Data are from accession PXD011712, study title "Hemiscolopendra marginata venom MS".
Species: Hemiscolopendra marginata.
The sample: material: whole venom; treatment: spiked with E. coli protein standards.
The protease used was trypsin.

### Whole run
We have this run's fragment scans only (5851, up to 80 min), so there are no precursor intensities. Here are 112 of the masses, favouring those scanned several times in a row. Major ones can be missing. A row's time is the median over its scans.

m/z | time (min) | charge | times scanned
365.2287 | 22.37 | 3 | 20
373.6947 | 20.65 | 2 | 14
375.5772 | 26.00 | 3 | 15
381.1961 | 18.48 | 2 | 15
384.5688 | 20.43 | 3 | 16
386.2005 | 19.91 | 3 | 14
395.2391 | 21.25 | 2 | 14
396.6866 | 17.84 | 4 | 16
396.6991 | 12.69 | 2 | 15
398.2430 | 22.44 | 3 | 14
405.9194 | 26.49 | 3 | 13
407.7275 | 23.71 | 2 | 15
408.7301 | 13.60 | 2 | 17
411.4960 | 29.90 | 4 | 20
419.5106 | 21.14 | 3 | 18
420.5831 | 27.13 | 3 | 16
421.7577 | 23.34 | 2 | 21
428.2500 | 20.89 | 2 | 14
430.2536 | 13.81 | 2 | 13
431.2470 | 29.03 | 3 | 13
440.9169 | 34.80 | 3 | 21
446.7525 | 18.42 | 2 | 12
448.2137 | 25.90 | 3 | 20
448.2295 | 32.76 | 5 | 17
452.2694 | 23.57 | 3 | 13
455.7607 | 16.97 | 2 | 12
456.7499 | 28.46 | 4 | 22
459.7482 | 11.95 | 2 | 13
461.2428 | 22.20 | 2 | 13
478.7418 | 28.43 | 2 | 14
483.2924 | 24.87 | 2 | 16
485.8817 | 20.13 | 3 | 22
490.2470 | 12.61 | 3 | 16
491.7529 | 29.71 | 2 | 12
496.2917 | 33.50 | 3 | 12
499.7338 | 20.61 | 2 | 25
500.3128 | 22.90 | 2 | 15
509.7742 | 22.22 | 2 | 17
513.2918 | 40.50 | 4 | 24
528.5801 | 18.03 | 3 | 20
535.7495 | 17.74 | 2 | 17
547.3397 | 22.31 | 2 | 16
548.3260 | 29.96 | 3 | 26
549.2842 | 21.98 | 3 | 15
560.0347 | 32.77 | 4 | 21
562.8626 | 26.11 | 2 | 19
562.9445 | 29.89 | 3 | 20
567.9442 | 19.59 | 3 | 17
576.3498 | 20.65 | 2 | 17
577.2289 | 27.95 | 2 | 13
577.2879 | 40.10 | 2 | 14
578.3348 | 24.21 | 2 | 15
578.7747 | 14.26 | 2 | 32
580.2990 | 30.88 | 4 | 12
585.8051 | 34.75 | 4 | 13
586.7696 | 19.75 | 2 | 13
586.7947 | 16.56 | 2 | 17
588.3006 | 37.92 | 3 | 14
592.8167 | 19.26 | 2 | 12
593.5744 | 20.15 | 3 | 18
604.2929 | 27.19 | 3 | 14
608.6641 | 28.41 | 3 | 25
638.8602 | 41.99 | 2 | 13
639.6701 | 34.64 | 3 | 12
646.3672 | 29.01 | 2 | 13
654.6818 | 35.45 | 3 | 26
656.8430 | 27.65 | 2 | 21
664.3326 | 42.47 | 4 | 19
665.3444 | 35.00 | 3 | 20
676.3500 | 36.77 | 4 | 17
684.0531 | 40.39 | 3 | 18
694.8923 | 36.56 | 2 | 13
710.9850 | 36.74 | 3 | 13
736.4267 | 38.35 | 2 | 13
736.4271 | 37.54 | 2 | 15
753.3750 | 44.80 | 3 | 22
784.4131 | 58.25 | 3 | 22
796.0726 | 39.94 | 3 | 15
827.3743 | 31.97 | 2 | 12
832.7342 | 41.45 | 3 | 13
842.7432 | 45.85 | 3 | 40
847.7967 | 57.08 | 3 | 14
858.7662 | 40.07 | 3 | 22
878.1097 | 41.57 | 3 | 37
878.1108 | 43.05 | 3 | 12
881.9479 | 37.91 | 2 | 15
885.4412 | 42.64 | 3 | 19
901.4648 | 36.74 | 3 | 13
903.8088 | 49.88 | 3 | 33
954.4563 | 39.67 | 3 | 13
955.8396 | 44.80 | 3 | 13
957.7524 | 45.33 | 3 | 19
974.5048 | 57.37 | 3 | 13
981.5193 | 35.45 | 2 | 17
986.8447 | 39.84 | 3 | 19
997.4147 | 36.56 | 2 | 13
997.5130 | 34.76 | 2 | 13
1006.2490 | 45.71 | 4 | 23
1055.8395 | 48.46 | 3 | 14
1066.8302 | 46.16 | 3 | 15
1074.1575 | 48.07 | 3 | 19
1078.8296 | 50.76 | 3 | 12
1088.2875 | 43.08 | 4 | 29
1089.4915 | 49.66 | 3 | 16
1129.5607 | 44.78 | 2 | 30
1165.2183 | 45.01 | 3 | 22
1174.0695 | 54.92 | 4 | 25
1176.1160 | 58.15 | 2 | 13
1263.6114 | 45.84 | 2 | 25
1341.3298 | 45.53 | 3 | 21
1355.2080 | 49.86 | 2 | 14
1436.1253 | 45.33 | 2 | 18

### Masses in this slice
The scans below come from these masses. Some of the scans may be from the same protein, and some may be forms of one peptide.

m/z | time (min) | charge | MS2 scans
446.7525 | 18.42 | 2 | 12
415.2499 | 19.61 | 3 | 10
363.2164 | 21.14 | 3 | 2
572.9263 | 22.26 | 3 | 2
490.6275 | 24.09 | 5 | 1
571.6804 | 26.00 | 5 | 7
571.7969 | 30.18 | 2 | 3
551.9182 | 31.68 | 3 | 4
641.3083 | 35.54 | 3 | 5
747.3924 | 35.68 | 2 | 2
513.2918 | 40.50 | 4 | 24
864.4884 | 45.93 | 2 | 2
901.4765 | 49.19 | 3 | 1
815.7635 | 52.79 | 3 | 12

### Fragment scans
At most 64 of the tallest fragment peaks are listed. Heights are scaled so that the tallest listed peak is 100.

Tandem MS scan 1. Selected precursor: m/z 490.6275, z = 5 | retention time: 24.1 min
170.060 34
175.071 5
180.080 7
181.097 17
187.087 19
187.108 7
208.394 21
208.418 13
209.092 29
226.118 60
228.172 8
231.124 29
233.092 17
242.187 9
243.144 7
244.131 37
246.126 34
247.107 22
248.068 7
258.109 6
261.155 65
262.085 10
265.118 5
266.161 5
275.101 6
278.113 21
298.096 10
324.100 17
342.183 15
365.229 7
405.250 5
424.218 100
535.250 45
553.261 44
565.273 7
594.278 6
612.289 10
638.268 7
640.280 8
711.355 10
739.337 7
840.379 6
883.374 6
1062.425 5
Fragment ions: -
Suggested sequence: no peptide assigned

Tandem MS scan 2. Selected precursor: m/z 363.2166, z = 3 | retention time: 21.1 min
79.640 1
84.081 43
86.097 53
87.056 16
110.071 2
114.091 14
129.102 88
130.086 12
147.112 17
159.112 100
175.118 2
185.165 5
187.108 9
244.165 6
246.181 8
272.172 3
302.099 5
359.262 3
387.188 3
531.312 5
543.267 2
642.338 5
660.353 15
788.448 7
Fragment ions: 159.11 a2; 129.10 y1-H2O; 86.10 imm. L/I; 84.08 imm. K-NH3; 147.11 y1; 660.35 y6; 130.09 y1-NH3; 187.11 b2; 246.18 y2; 788.45 y7; 302.10 int. EGD; 531.31 y5; 642.34 y6-H2O; 359.26 y3
Suggested sequence: SVLKEGDIVK (prob. 0.99)
From: Scol-GGT (A0A646QD69, Hemiscolopendra marginata)

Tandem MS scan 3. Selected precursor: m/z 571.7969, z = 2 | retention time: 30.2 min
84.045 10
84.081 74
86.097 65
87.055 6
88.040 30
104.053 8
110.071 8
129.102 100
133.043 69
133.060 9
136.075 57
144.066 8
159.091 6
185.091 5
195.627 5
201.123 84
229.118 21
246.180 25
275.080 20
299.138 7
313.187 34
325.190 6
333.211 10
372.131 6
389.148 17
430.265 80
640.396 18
Fragment ions: 201.12 a2; 430.27 y4; 84.08 imm. K-NH3; 133.04 imm. C(cam); 86.10 imm. L/I; 313.19 int. PSK; 88.04 a1; 246.18 y2; 229.12 b2; 275.08 int. C[+57.0215]N; 640.40 y6; 389.15 b3; 333.21 y3; 87.06 imm. N; 372.13 int. C[+57.0215]NP; 185.09 int. PS
Suggested sequence: DLC[+57.0215]NPLPSKV (prob. 0.99)
From: Scol-BPFTx (A0A646QEI5, Hemiscolopendra marginata)

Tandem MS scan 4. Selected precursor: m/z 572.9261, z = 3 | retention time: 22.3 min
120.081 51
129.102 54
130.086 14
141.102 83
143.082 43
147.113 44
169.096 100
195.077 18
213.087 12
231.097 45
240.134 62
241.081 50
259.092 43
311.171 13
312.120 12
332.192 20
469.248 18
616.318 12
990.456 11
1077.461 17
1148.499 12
Fragment ions: 169.10 int. AP; 141.10 int. AP-CO; 240.13 int. APA; 129.10 y1-H2O; 120.08 imm. F; 241.08 b2-H2O; 231.10 a2; 147.11 y1; 259.09 b2; 143.08 int. AA; 332.19 y3; 469.25 y4; 1077.46 y9; 130.09 y1-NH3; 311.17 int. APAA; 1148.50 y10; 312.12 b3-H2O; 616.32 y5; 990.46 y8
Suggested sequence: EEAPAAASENMFHGQK (prob. 0.99)
From: Scol-GGT (A0A646QD69, Hemiscolopendra marginata)

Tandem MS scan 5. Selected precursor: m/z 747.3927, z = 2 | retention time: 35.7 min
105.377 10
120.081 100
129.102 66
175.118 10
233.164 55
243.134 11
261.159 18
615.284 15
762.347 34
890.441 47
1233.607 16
Fragment ions: 120.08 imm. F; 233.16 a2; 890.44 y7; 762.35 y6; 261.16 b2; 1233.61 y10; 615.28 y5; 243.13 int. LE; 175.12 y1
Suggested sequence: FLETLKFGYGYR (prob. 0.90)
From: Scol-GGT (A0A646QD69, Hemiscolopendra marginata)

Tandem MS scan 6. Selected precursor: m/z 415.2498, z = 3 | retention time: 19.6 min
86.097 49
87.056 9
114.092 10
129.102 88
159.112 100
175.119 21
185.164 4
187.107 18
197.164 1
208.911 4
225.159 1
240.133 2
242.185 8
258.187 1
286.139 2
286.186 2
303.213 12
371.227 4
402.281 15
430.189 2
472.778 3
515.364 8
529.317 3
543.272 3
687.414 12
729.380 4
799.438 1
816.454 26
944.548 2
Against scan 2, the neutral mass is about 156.10 Da heavier. Recurring here: scan 2's b2. Shifted by that mass: scan 2's y1 to 303.21 (y2 here), y2 to 402.28 (y3 here), y3 to 515.36 (y4 here), y5 to 687.41 (y6 here), y6 to 816.45 (y7 here).
Fragment ions: 159.11 a2; 86.10 imm. L/I; 816.45 y7; 175.12 y1; 187.11 b2; 402.28 y3; 687.41 y6; 303.21 y2; 515.36 y4; 242.19 int. LK; 729.38 b7; 371.23 int. LKE; 529.32 y9(2+); 472.78 y8(2+); 286.14 int. GDI; 944.55 y8; 286.19 y2-NH3; 430.19 int. KEGD; 258.19 y4(2+)
Suggested sequence: SVLKEGDIVKR (prob. 0.99)
From: Scol-GGT (A0A646QD69, Hemiscolopendra marginata)

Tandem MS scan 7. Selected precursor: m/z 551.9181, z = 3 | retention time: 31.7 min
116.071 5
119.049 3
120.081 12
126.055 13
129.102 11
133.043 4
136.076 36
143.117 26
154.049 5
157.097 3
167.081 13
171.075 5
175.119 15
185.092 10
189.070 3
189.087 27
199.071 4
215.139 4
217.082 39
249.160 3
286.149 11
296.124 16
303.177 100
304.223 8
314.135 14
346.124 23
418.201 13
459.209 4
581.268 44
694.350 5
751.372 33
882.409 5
Fragment ions: 303.18 y2; 581.27 y4; 217.08 b2; 136.08 imm. Y; 751.37 y6; 189.09 a2; 346.12 b3; 296.12 int. PSE-H2O; 175.12 y1; 314.14 int. PSE; 418.20 y3; 167.08 int. PS-H2O; 286.15 y2-NH3; 185.09 int. PS; 694.35 y5; 882.41 y7; 459.21 b4; 199.07 b2-H2O; 189.07 int. MG; 157.10 int. PS-CO
Suggested sequence: SEELPSEMGIYDQR (prob. 0.99)
From: Scol-GGT (A0A646QD69, Hemiscolopendra marginata)

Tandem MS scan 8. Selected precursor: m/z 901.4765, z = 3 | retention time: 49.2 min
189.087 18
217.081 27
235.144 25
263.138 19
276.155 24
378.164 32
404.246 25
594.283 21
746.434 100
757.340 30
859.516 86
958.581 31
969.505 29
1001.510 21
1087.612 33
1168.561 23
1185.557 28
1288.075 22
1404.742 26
Fragment ions: 746.43 y6; 859.52 y7; 1087.61 y9; 378.16 b3; 958.58 y8; 757.34 b6; 969.51 b8; 1185.56 b10; 217.08 int. SE; 1404.74 y12; 404.25 y3; 235.14 a2; 276.16 y2; 263.14 b2; 189.09 int. TS
Suggested sequence: YVDLHEVISELTSEEVITQIKEK (prob. 0.99)
From: Scol-GGT (A0A646QD69, Hemiscolopendra marginata)

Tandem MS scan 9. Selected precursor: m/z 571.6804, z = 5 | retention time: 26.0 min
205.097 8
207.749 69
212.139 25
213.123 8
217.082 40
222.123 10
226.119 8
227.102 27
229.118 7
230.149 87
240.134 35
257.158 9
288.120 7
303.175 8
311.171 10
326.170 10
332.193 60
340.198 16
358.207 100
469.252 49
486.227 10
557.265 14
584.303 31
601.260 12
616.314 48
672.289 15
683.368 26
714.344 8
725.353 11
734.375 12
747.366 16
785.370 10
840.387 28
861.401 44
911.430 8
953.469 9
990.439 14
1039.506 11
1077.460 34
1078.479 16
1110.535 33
Against scan 4, this peptide measures about 1137.61 Da heavier. Shared peaks include that scan's y3, y4, y5, y8 and y9.
Fragment ions: 358.21 b3; 230.15 b2; 332.19 y3; 469.25 y4; 616.31 y5; 861.40 y7; 217.08 int. SE; 240.13 int. APA; 1077.46 y9; 584.30 b5; 227.10 int. PE; 683.37 b6; 212.14 b2-H2O; 747.37 y6; 340.20 b3-H2O; 990.44 y8; 734.38 b13(2+); 326.17 int. PEV; 311.17 int. APAA; 785.37 y15-H2O(2+); 486.23 int. AREE; 257.16 y2-H2O; 714.34 precursor(4+); 226.12 int. QP; 213.12 b2-NH3; 288.12 int. ASE; 229.12 int. EV
Suggested sequence: TKQPEVIDAREEAPAAASENMFHGQK (prob. 0.90)
From: Scol-GGT (A0A646QD69, Hemiscolopendra marginata)

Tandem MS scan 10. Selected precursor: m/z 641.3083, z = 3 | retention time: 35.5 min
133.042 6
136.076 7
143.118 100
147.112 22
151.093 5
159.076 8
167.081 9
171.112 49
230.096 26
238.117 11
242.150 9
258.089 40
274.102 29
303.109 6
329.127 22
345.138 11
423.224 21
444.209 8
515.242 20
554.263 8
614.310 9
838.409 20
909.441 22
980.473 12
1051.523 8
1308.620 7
Fragment ions: 143.12 a2; 171.11 b2; 258.09 int. PC[+57.0215]; 274.10 int. ASD; 230.10 int. PC[+57.0215]-CO; 909.44 y8; 147.11 y1; 329.13 int. PC[+57.0215]A; 423.22 y3; 515.24 b6; 838.41 y7; 980.47 y9; 345.14 int. ASDA; 242.15 b3; 614.31 b7; 444.21 b5; 554.26 y4; 159.08 int. AS; 1051.52 y10; 1308.62 y12; 303.11 int. C[+57.0215]AA; 133.04 imm. C(cam)
Suggested sequence: AVASDAVPC[+57.0215]AAAGNLMFEK (prob. 0.99)
From: Scol-GGT (A0A646QD69, Hemiscolopendra marginata)

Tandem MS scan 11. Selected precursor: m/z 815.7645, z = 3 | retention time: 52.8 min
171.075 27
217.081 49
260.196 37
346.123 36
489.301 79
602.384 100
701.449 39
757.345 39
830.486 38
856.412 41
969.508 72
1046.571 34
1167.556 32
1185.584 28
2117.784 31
Relative to scan 8, the neutral mass is about 257.14 Da lighter. Shared peaks include that scan's b6, b8 and b10. Shifted by that mass: that scan's y6 to 489.30 (y4 here), y7 to 602.38 (y5 here), y8 to 701.45 (y6 here), y9 to 830.49 (y7 here).
Fragment ions: 602.38 y5; 489.30 y4; 969.51 b8; 217.08 int. SE; 856.41 b7; 701.45 y6; 757.35 b6; 830.49 y7; 260.20 y2; 346.12 int. SEE; 1046.57 y9; 1167.56 b10-H2O; 1185.58 b10
Suggested sequence: YVDLHEVISELTSEEVITQIK (prob. 0.99)
From: Scol-GGT (A0A646QD69, Hemiscolopendra marginata)

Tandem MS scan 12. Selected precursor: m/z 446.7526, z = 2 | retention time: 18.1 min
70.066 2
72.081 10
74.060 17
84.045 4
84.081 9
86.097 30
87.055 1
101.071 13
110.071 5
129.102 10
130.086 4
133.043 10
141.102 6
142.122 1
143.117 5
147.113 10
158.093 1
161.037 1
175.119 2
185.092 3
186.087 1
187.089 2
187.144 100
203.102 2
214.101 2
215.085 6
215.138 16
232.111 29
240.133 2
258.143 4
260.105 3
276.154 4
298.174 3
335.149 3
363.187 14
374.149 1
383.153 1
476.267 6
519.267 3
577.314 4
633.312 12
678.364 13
Fragment ions: 187.14 a2; 86.10 imm. L/I; 74.06 a1; 215.14 b2; 363.19 y3; 678.36 y6; 129.10 y1-H2O; 147.11 y1; 84.08 imm. K-NH3; 476.27 y4; 258.14 y2-H2O; 130.09 y1-NH3; 577.31 y5; 84.05 imm. E-H2O; 276.15 y2; 298.17 b3-H2O; 185.09 int. TT-H2O; 203.10 int. TT
Suggested sequence: TLTTISEK (prob. 0.99)
From: Scol-GGT (A0A646QD69, Hemiscolopendra marginata)

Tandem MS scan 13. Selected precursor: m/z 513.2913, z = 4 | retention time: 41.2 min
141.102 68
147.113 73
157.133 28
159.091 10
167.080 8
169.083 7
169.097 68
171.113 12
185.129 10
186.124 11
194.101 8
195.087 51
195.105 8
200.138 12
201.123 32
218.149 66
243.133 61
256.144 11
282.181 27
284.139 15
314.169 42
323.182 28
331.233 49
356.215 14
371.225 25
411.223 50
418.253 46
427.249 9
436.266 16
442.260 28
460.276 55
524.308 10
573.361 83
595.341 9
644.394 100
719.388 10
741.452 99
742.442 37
Fragment ions: 644.39 y6; 741.45 y7; 573.36 y5; 147.11 y1; 169.10 int. PA; 141.10 int. PA-CO; 218.15 y2; 243.13 int. IE; 460.28 y4; 195.09 b2; 411.22 int. PAIE; 331.23 y3; 418.25 b4-H2O; 314.17 int. AIE; 201.12 y2-NH3; 442.26 y4-H2O; 157.13 int. AI-CO; 323.18 b3; 282.18 int. PAI; 371.23 y7(2+); 436.27 b4; 284.14 int. PW; 356.22 int. IEL; 200.14 y2-H2O; 256.14 int. PW-CO; 186.12 int. GK; 719.39 b6; 159.09 imm. W; 524.31 int. PAIEL; 185.13 int. AI; 595.34 int. PAIELA
Suggested sequence: HGKLPWKDLFSPAIELAK (prob. 0.99)
From: Scol-GGT (A0A646QD69, Hemiscolopendra marginata)

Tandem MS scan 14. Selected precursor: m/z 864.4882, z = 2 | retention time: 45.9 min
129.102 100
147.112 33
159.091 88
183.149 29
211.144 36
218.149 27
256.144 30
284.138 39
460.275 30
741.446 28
Against scan 13, the neutral mass is about 322.17 Da lighter. The peaks in common include scan 13's y1, y2, y4 and y7.
Fragment ions: 129.10 y1-H2O; 159.09 imm. W; 284.14 int. PW; 211.14 b2; 147.11 y1; 256.14 int. PW-CO; 460.28 y4; 183.15 a2; 741.45 y7; 218.15 y2
Suggested sequence: LPWKDLFSPAIELAK (prob. 0.90)
From: Scol-GGT (A0A646QD69, Hemiscolopendra marginata)

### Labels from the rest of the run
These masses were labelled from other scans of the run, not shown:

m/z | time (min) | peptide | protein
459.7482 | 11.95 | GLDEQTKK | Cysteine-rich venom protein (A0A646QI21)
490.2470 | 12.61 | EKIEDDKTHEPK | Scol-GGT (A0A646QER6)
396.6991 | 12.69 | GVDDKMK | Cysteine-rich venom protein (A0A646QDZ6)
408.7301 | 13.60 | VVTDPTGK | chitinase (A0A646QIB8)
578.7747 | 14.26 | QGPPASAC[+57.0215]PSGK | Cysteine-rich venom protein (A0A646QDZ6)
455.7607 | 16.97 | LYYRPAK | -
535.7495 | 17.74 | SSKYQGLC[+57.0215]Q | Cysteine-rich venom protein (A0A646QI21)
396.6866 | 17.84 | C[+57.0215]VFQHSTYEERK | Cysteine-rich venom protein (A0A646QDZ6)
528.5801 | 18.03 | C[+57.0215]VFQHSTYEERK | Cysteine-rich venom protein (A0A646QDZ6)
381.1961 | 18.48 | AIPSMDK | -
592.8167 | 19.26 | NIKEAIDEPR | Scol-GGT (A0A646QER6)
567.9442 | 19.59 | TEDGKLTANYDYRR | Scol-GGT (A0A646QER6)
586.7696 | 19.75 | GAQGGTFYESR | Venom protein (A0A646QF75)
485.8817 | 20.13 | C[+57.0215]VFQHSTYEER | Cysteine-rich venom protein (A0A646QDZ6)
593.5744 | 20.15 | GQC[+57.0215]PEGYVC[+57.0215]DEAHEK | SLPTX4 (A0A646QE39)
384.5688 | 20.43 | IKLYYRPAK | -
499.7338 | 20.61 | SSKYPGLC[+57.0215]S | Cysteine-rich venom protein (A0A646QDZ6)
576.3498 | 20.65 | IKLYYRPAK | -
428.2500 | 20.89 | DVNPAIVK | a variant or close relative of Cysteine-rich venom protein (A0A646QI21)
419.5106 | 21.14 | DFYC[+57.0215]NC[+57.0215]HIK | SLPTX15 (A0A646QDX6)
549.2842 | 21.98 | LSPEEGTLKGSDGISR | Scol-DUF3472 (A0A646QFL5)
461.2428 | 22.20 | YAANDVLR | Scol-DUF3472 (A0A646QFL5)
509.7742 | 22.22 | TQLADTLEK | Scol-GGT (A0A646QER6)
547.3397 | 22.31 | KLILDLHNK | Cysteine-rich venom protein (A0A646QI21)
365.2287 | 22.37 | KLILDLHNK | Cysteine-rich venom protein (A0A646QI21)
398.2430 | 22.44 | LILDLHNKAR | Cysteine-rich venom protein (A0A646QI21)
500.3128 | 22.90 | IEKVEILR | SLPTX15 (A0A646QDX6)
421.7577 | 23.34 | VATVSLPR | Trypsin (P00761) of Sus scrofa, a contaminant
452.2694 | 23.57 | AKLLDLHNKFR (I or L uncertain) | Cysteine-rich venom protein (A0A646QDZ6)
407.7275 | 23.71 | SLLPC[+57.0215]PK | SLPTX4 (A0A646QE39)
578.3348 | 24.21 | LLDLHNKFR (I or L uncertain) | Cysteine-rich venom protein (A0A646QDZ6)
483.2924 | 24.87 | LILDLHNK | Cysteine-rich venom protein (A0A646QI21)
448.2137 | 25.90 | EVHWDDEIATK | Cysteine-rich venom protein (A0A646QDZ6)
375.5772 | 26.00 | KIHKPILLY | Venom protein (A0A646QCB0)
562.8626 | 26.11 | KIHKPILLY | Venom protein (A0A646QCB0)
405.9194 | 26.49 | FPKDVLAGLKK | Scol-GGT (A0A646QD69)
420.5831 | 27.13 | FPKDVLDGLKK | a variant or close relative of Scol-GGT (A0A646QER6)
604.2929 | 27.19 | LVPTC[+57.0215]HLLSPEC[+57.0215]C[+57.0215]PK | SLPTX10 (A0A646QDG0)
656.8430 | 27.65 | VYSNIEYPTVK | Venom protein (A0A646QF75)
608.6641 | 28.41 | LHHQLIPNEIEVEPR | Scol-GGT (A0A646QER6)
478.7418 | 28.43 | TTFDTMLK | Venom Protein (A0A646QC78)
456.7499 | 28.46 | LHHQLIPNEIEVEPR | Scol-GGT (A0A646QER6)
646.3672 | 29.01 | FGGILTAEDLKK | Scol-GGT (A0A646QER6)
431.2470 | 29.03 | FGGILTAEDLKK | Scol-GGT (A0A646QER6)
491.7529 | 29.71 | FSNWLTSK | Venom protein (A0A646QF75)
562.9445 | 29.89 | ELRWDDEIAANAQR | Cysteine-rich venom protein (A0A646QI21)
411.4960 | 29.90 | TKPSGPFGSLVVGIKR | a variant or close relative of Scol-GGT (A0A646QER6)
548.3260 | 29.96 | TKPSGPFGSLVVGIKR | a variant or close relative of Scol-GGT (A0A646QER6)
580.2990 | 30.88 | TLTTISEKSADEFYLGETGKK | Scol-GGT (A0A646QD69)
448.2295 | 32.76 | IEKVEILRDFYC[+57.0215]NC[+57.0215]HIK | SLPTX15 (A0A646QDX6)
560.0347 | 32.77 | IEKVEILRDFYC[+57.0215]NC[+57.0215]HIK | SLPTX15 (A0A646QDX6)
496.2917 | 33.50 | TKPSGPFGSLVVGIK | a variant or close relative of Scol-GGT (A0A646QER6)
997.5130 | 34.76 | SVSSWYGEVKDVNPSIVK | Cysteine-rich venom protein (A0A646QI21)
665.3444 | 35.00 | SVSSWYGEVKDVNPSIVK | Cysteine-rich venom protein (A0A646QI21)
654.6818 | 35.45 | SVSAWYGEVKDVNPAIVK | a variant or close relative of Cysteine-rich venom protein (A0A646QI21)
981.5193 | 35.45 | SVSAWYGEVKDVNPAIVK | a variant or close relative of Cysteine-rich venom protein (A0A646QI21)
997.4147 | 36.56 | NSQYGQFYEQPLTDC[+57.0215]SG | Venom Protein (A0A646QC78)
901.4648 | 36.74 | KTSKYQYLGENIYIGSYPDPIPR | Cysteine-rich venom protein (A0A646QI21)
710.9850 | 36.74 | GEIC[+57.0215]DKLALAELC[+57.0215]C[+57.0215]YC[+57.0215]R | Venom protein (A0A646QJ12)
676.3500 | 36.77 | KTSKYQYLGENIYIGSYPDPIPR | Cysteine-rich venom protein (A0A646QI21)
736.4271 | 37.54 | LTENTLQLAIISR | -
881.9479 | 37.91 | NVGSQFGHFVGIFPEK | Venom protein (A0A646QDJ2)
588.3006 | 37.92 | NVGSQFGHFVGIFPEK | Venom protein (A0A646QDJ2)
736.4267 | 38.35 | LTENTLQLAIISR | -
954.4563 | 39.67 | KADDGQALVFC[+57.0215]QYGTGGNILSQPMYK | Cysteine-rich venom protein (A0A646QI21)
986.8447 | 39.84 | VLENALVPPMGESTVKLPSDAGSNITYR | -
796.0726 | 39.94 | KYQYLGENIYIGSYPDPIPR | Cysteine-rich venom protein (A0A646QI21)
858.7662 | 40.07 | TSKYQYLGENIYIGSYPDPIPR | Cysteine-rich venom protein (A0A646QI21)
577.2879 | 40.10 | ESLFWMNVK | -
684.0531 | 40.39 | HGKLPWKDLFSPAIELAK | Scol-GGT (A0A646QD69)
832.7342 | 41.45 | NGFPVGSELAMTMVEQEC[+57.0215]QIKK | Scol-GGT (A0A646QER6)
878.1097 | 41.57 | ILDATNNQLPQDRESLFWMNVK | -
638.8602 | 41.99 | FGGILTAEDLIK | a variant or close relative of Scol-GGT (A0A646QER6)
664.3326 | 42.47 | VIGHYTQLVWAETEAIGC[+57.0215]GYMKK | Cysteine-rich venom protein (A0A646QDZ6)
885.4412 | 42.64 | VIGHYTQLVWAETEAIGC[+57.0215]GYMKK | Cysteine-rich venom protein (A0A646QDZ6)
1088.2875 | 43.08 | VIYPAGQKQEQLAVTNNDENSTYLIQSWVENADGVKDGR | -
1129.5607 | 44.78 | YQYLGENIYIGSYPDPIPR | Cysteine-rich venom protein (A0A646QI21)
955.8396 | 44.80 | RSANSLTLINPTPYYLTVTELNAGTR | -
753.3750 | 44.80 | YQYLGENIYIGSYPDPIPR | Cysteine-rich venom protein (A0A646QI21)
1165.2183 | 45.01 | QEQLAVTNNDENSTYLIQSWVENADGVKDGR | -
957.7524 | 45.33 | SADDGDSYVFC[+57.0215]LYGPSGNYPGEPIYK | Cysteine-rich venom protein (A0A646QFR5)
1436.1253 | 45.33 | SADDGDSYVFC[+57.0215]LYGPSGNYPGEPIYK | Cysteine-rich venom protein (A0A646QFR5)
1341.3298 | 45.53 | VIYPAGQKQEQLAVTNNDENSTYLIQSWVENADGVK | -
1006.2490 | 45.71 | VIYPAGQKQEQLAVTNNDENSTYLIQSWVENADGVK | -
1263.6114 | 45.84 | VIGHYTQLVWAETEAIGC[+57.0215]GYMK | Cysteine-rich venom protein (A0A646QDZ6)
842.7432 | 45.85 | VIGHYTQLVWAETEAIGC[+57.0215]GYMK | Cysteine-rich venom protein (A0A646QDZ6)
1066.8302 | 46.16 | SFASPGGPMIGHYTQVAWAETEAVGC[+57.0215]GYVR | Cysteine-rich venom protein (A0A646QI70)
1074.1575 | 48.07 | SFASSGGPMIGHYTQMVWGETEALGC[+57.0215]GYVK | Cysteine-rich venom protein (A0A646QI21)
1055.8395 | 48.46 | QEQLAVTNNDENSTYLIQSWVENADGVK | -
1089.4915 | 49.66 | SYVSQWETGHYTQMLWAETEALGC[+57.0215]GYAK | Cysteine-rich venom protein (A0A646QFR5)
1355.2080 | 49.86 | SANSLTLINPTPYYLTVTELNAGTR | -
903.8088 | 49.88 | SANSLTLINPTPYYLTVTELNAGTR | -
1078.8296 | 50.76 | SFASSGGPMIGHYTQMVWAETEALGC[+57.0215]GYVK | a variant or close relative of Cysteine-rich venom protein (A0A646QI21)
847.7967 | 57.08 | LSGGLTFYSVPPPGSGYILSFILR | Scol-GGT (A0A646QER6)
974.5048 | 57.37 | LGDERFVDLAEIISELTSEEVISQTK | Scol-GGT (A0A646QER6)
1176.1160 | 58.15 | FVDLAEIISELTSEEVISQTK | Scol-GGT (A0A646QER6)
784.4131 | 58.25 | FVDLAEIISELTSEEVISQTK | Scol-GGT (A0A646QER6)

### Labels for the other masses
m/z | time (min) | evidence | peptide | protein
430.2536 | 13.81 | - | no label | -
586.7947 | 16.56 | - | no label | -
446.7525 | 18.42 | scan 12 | TLTTISEK | Scol-GGT (A0A646QD69)
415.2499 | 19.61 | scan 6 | SVLKEGDIVKR | Scol-GGT (A0A646QD69)
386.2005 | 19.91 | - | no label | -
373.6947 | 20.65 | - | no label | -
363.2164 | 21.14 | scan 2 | SVLKEGDIVK | Scol-GGT (A0A646QD69)
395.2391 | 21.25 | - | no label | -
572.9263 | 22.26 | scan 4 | EEAPAAASENMFHGQK | Scol-GGT (A0A646QD69)
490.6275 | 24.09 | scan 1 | no label | -
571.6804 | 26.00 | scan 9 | TKQPEVIDAREEAPAAASENMFHGQK | Scol-GGT (A0A646QD69)
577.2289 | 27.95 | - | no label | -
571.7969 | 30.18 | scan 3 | DLC[+57.0215]NPLPSKV | Scol-BPFTx (A0A646QEI5)
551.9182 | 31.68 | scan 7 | SEELPSEMGIYDQR | Scol-GGT (A0A646QD69)
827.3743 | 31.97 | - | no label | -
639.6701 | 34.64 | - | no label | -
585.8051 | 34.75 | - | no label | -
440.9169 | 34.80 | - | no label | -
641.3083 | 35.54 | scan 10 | AVASDAVPC[+57.0215]AAAGNLMFEK | Scol-GGT (A0A646QD69)
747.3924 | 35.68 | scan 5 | FLETLKFGYGYR | Scol-GGT (A0A646QD69)
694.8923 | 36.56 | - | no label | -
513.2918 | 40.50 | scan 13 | HGKLPWKDLFSPAIELAK | Scol-GGT (A0A646QD69)
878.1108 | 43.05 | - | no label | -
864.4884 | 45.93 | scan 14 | LPWKDLFSPAIELAK | Scol-GGT (A0A646QD69)
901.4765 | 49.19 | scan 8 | YVDLHEVISELTSEEVITQIKEK | Scol-GGT (A0A646QD69)
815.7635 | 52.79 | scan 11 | YVDLHEVISELTSEEVITQIK | Scol-GGT (A0A646QD69)
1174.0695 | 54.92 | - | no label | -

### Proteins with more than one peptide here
- Scans 2, 4, 5, 6, 7, 8, 9, 10, 11, 12, 13 and 14: 12 peptides of Scol-GGT (A0A646QD69, Hemiscolopendra marginata). These scans cover residues 27-59, 97-122, 148-165, 202-212, 218-225, 318-329 and 337-359 of its 572 residues.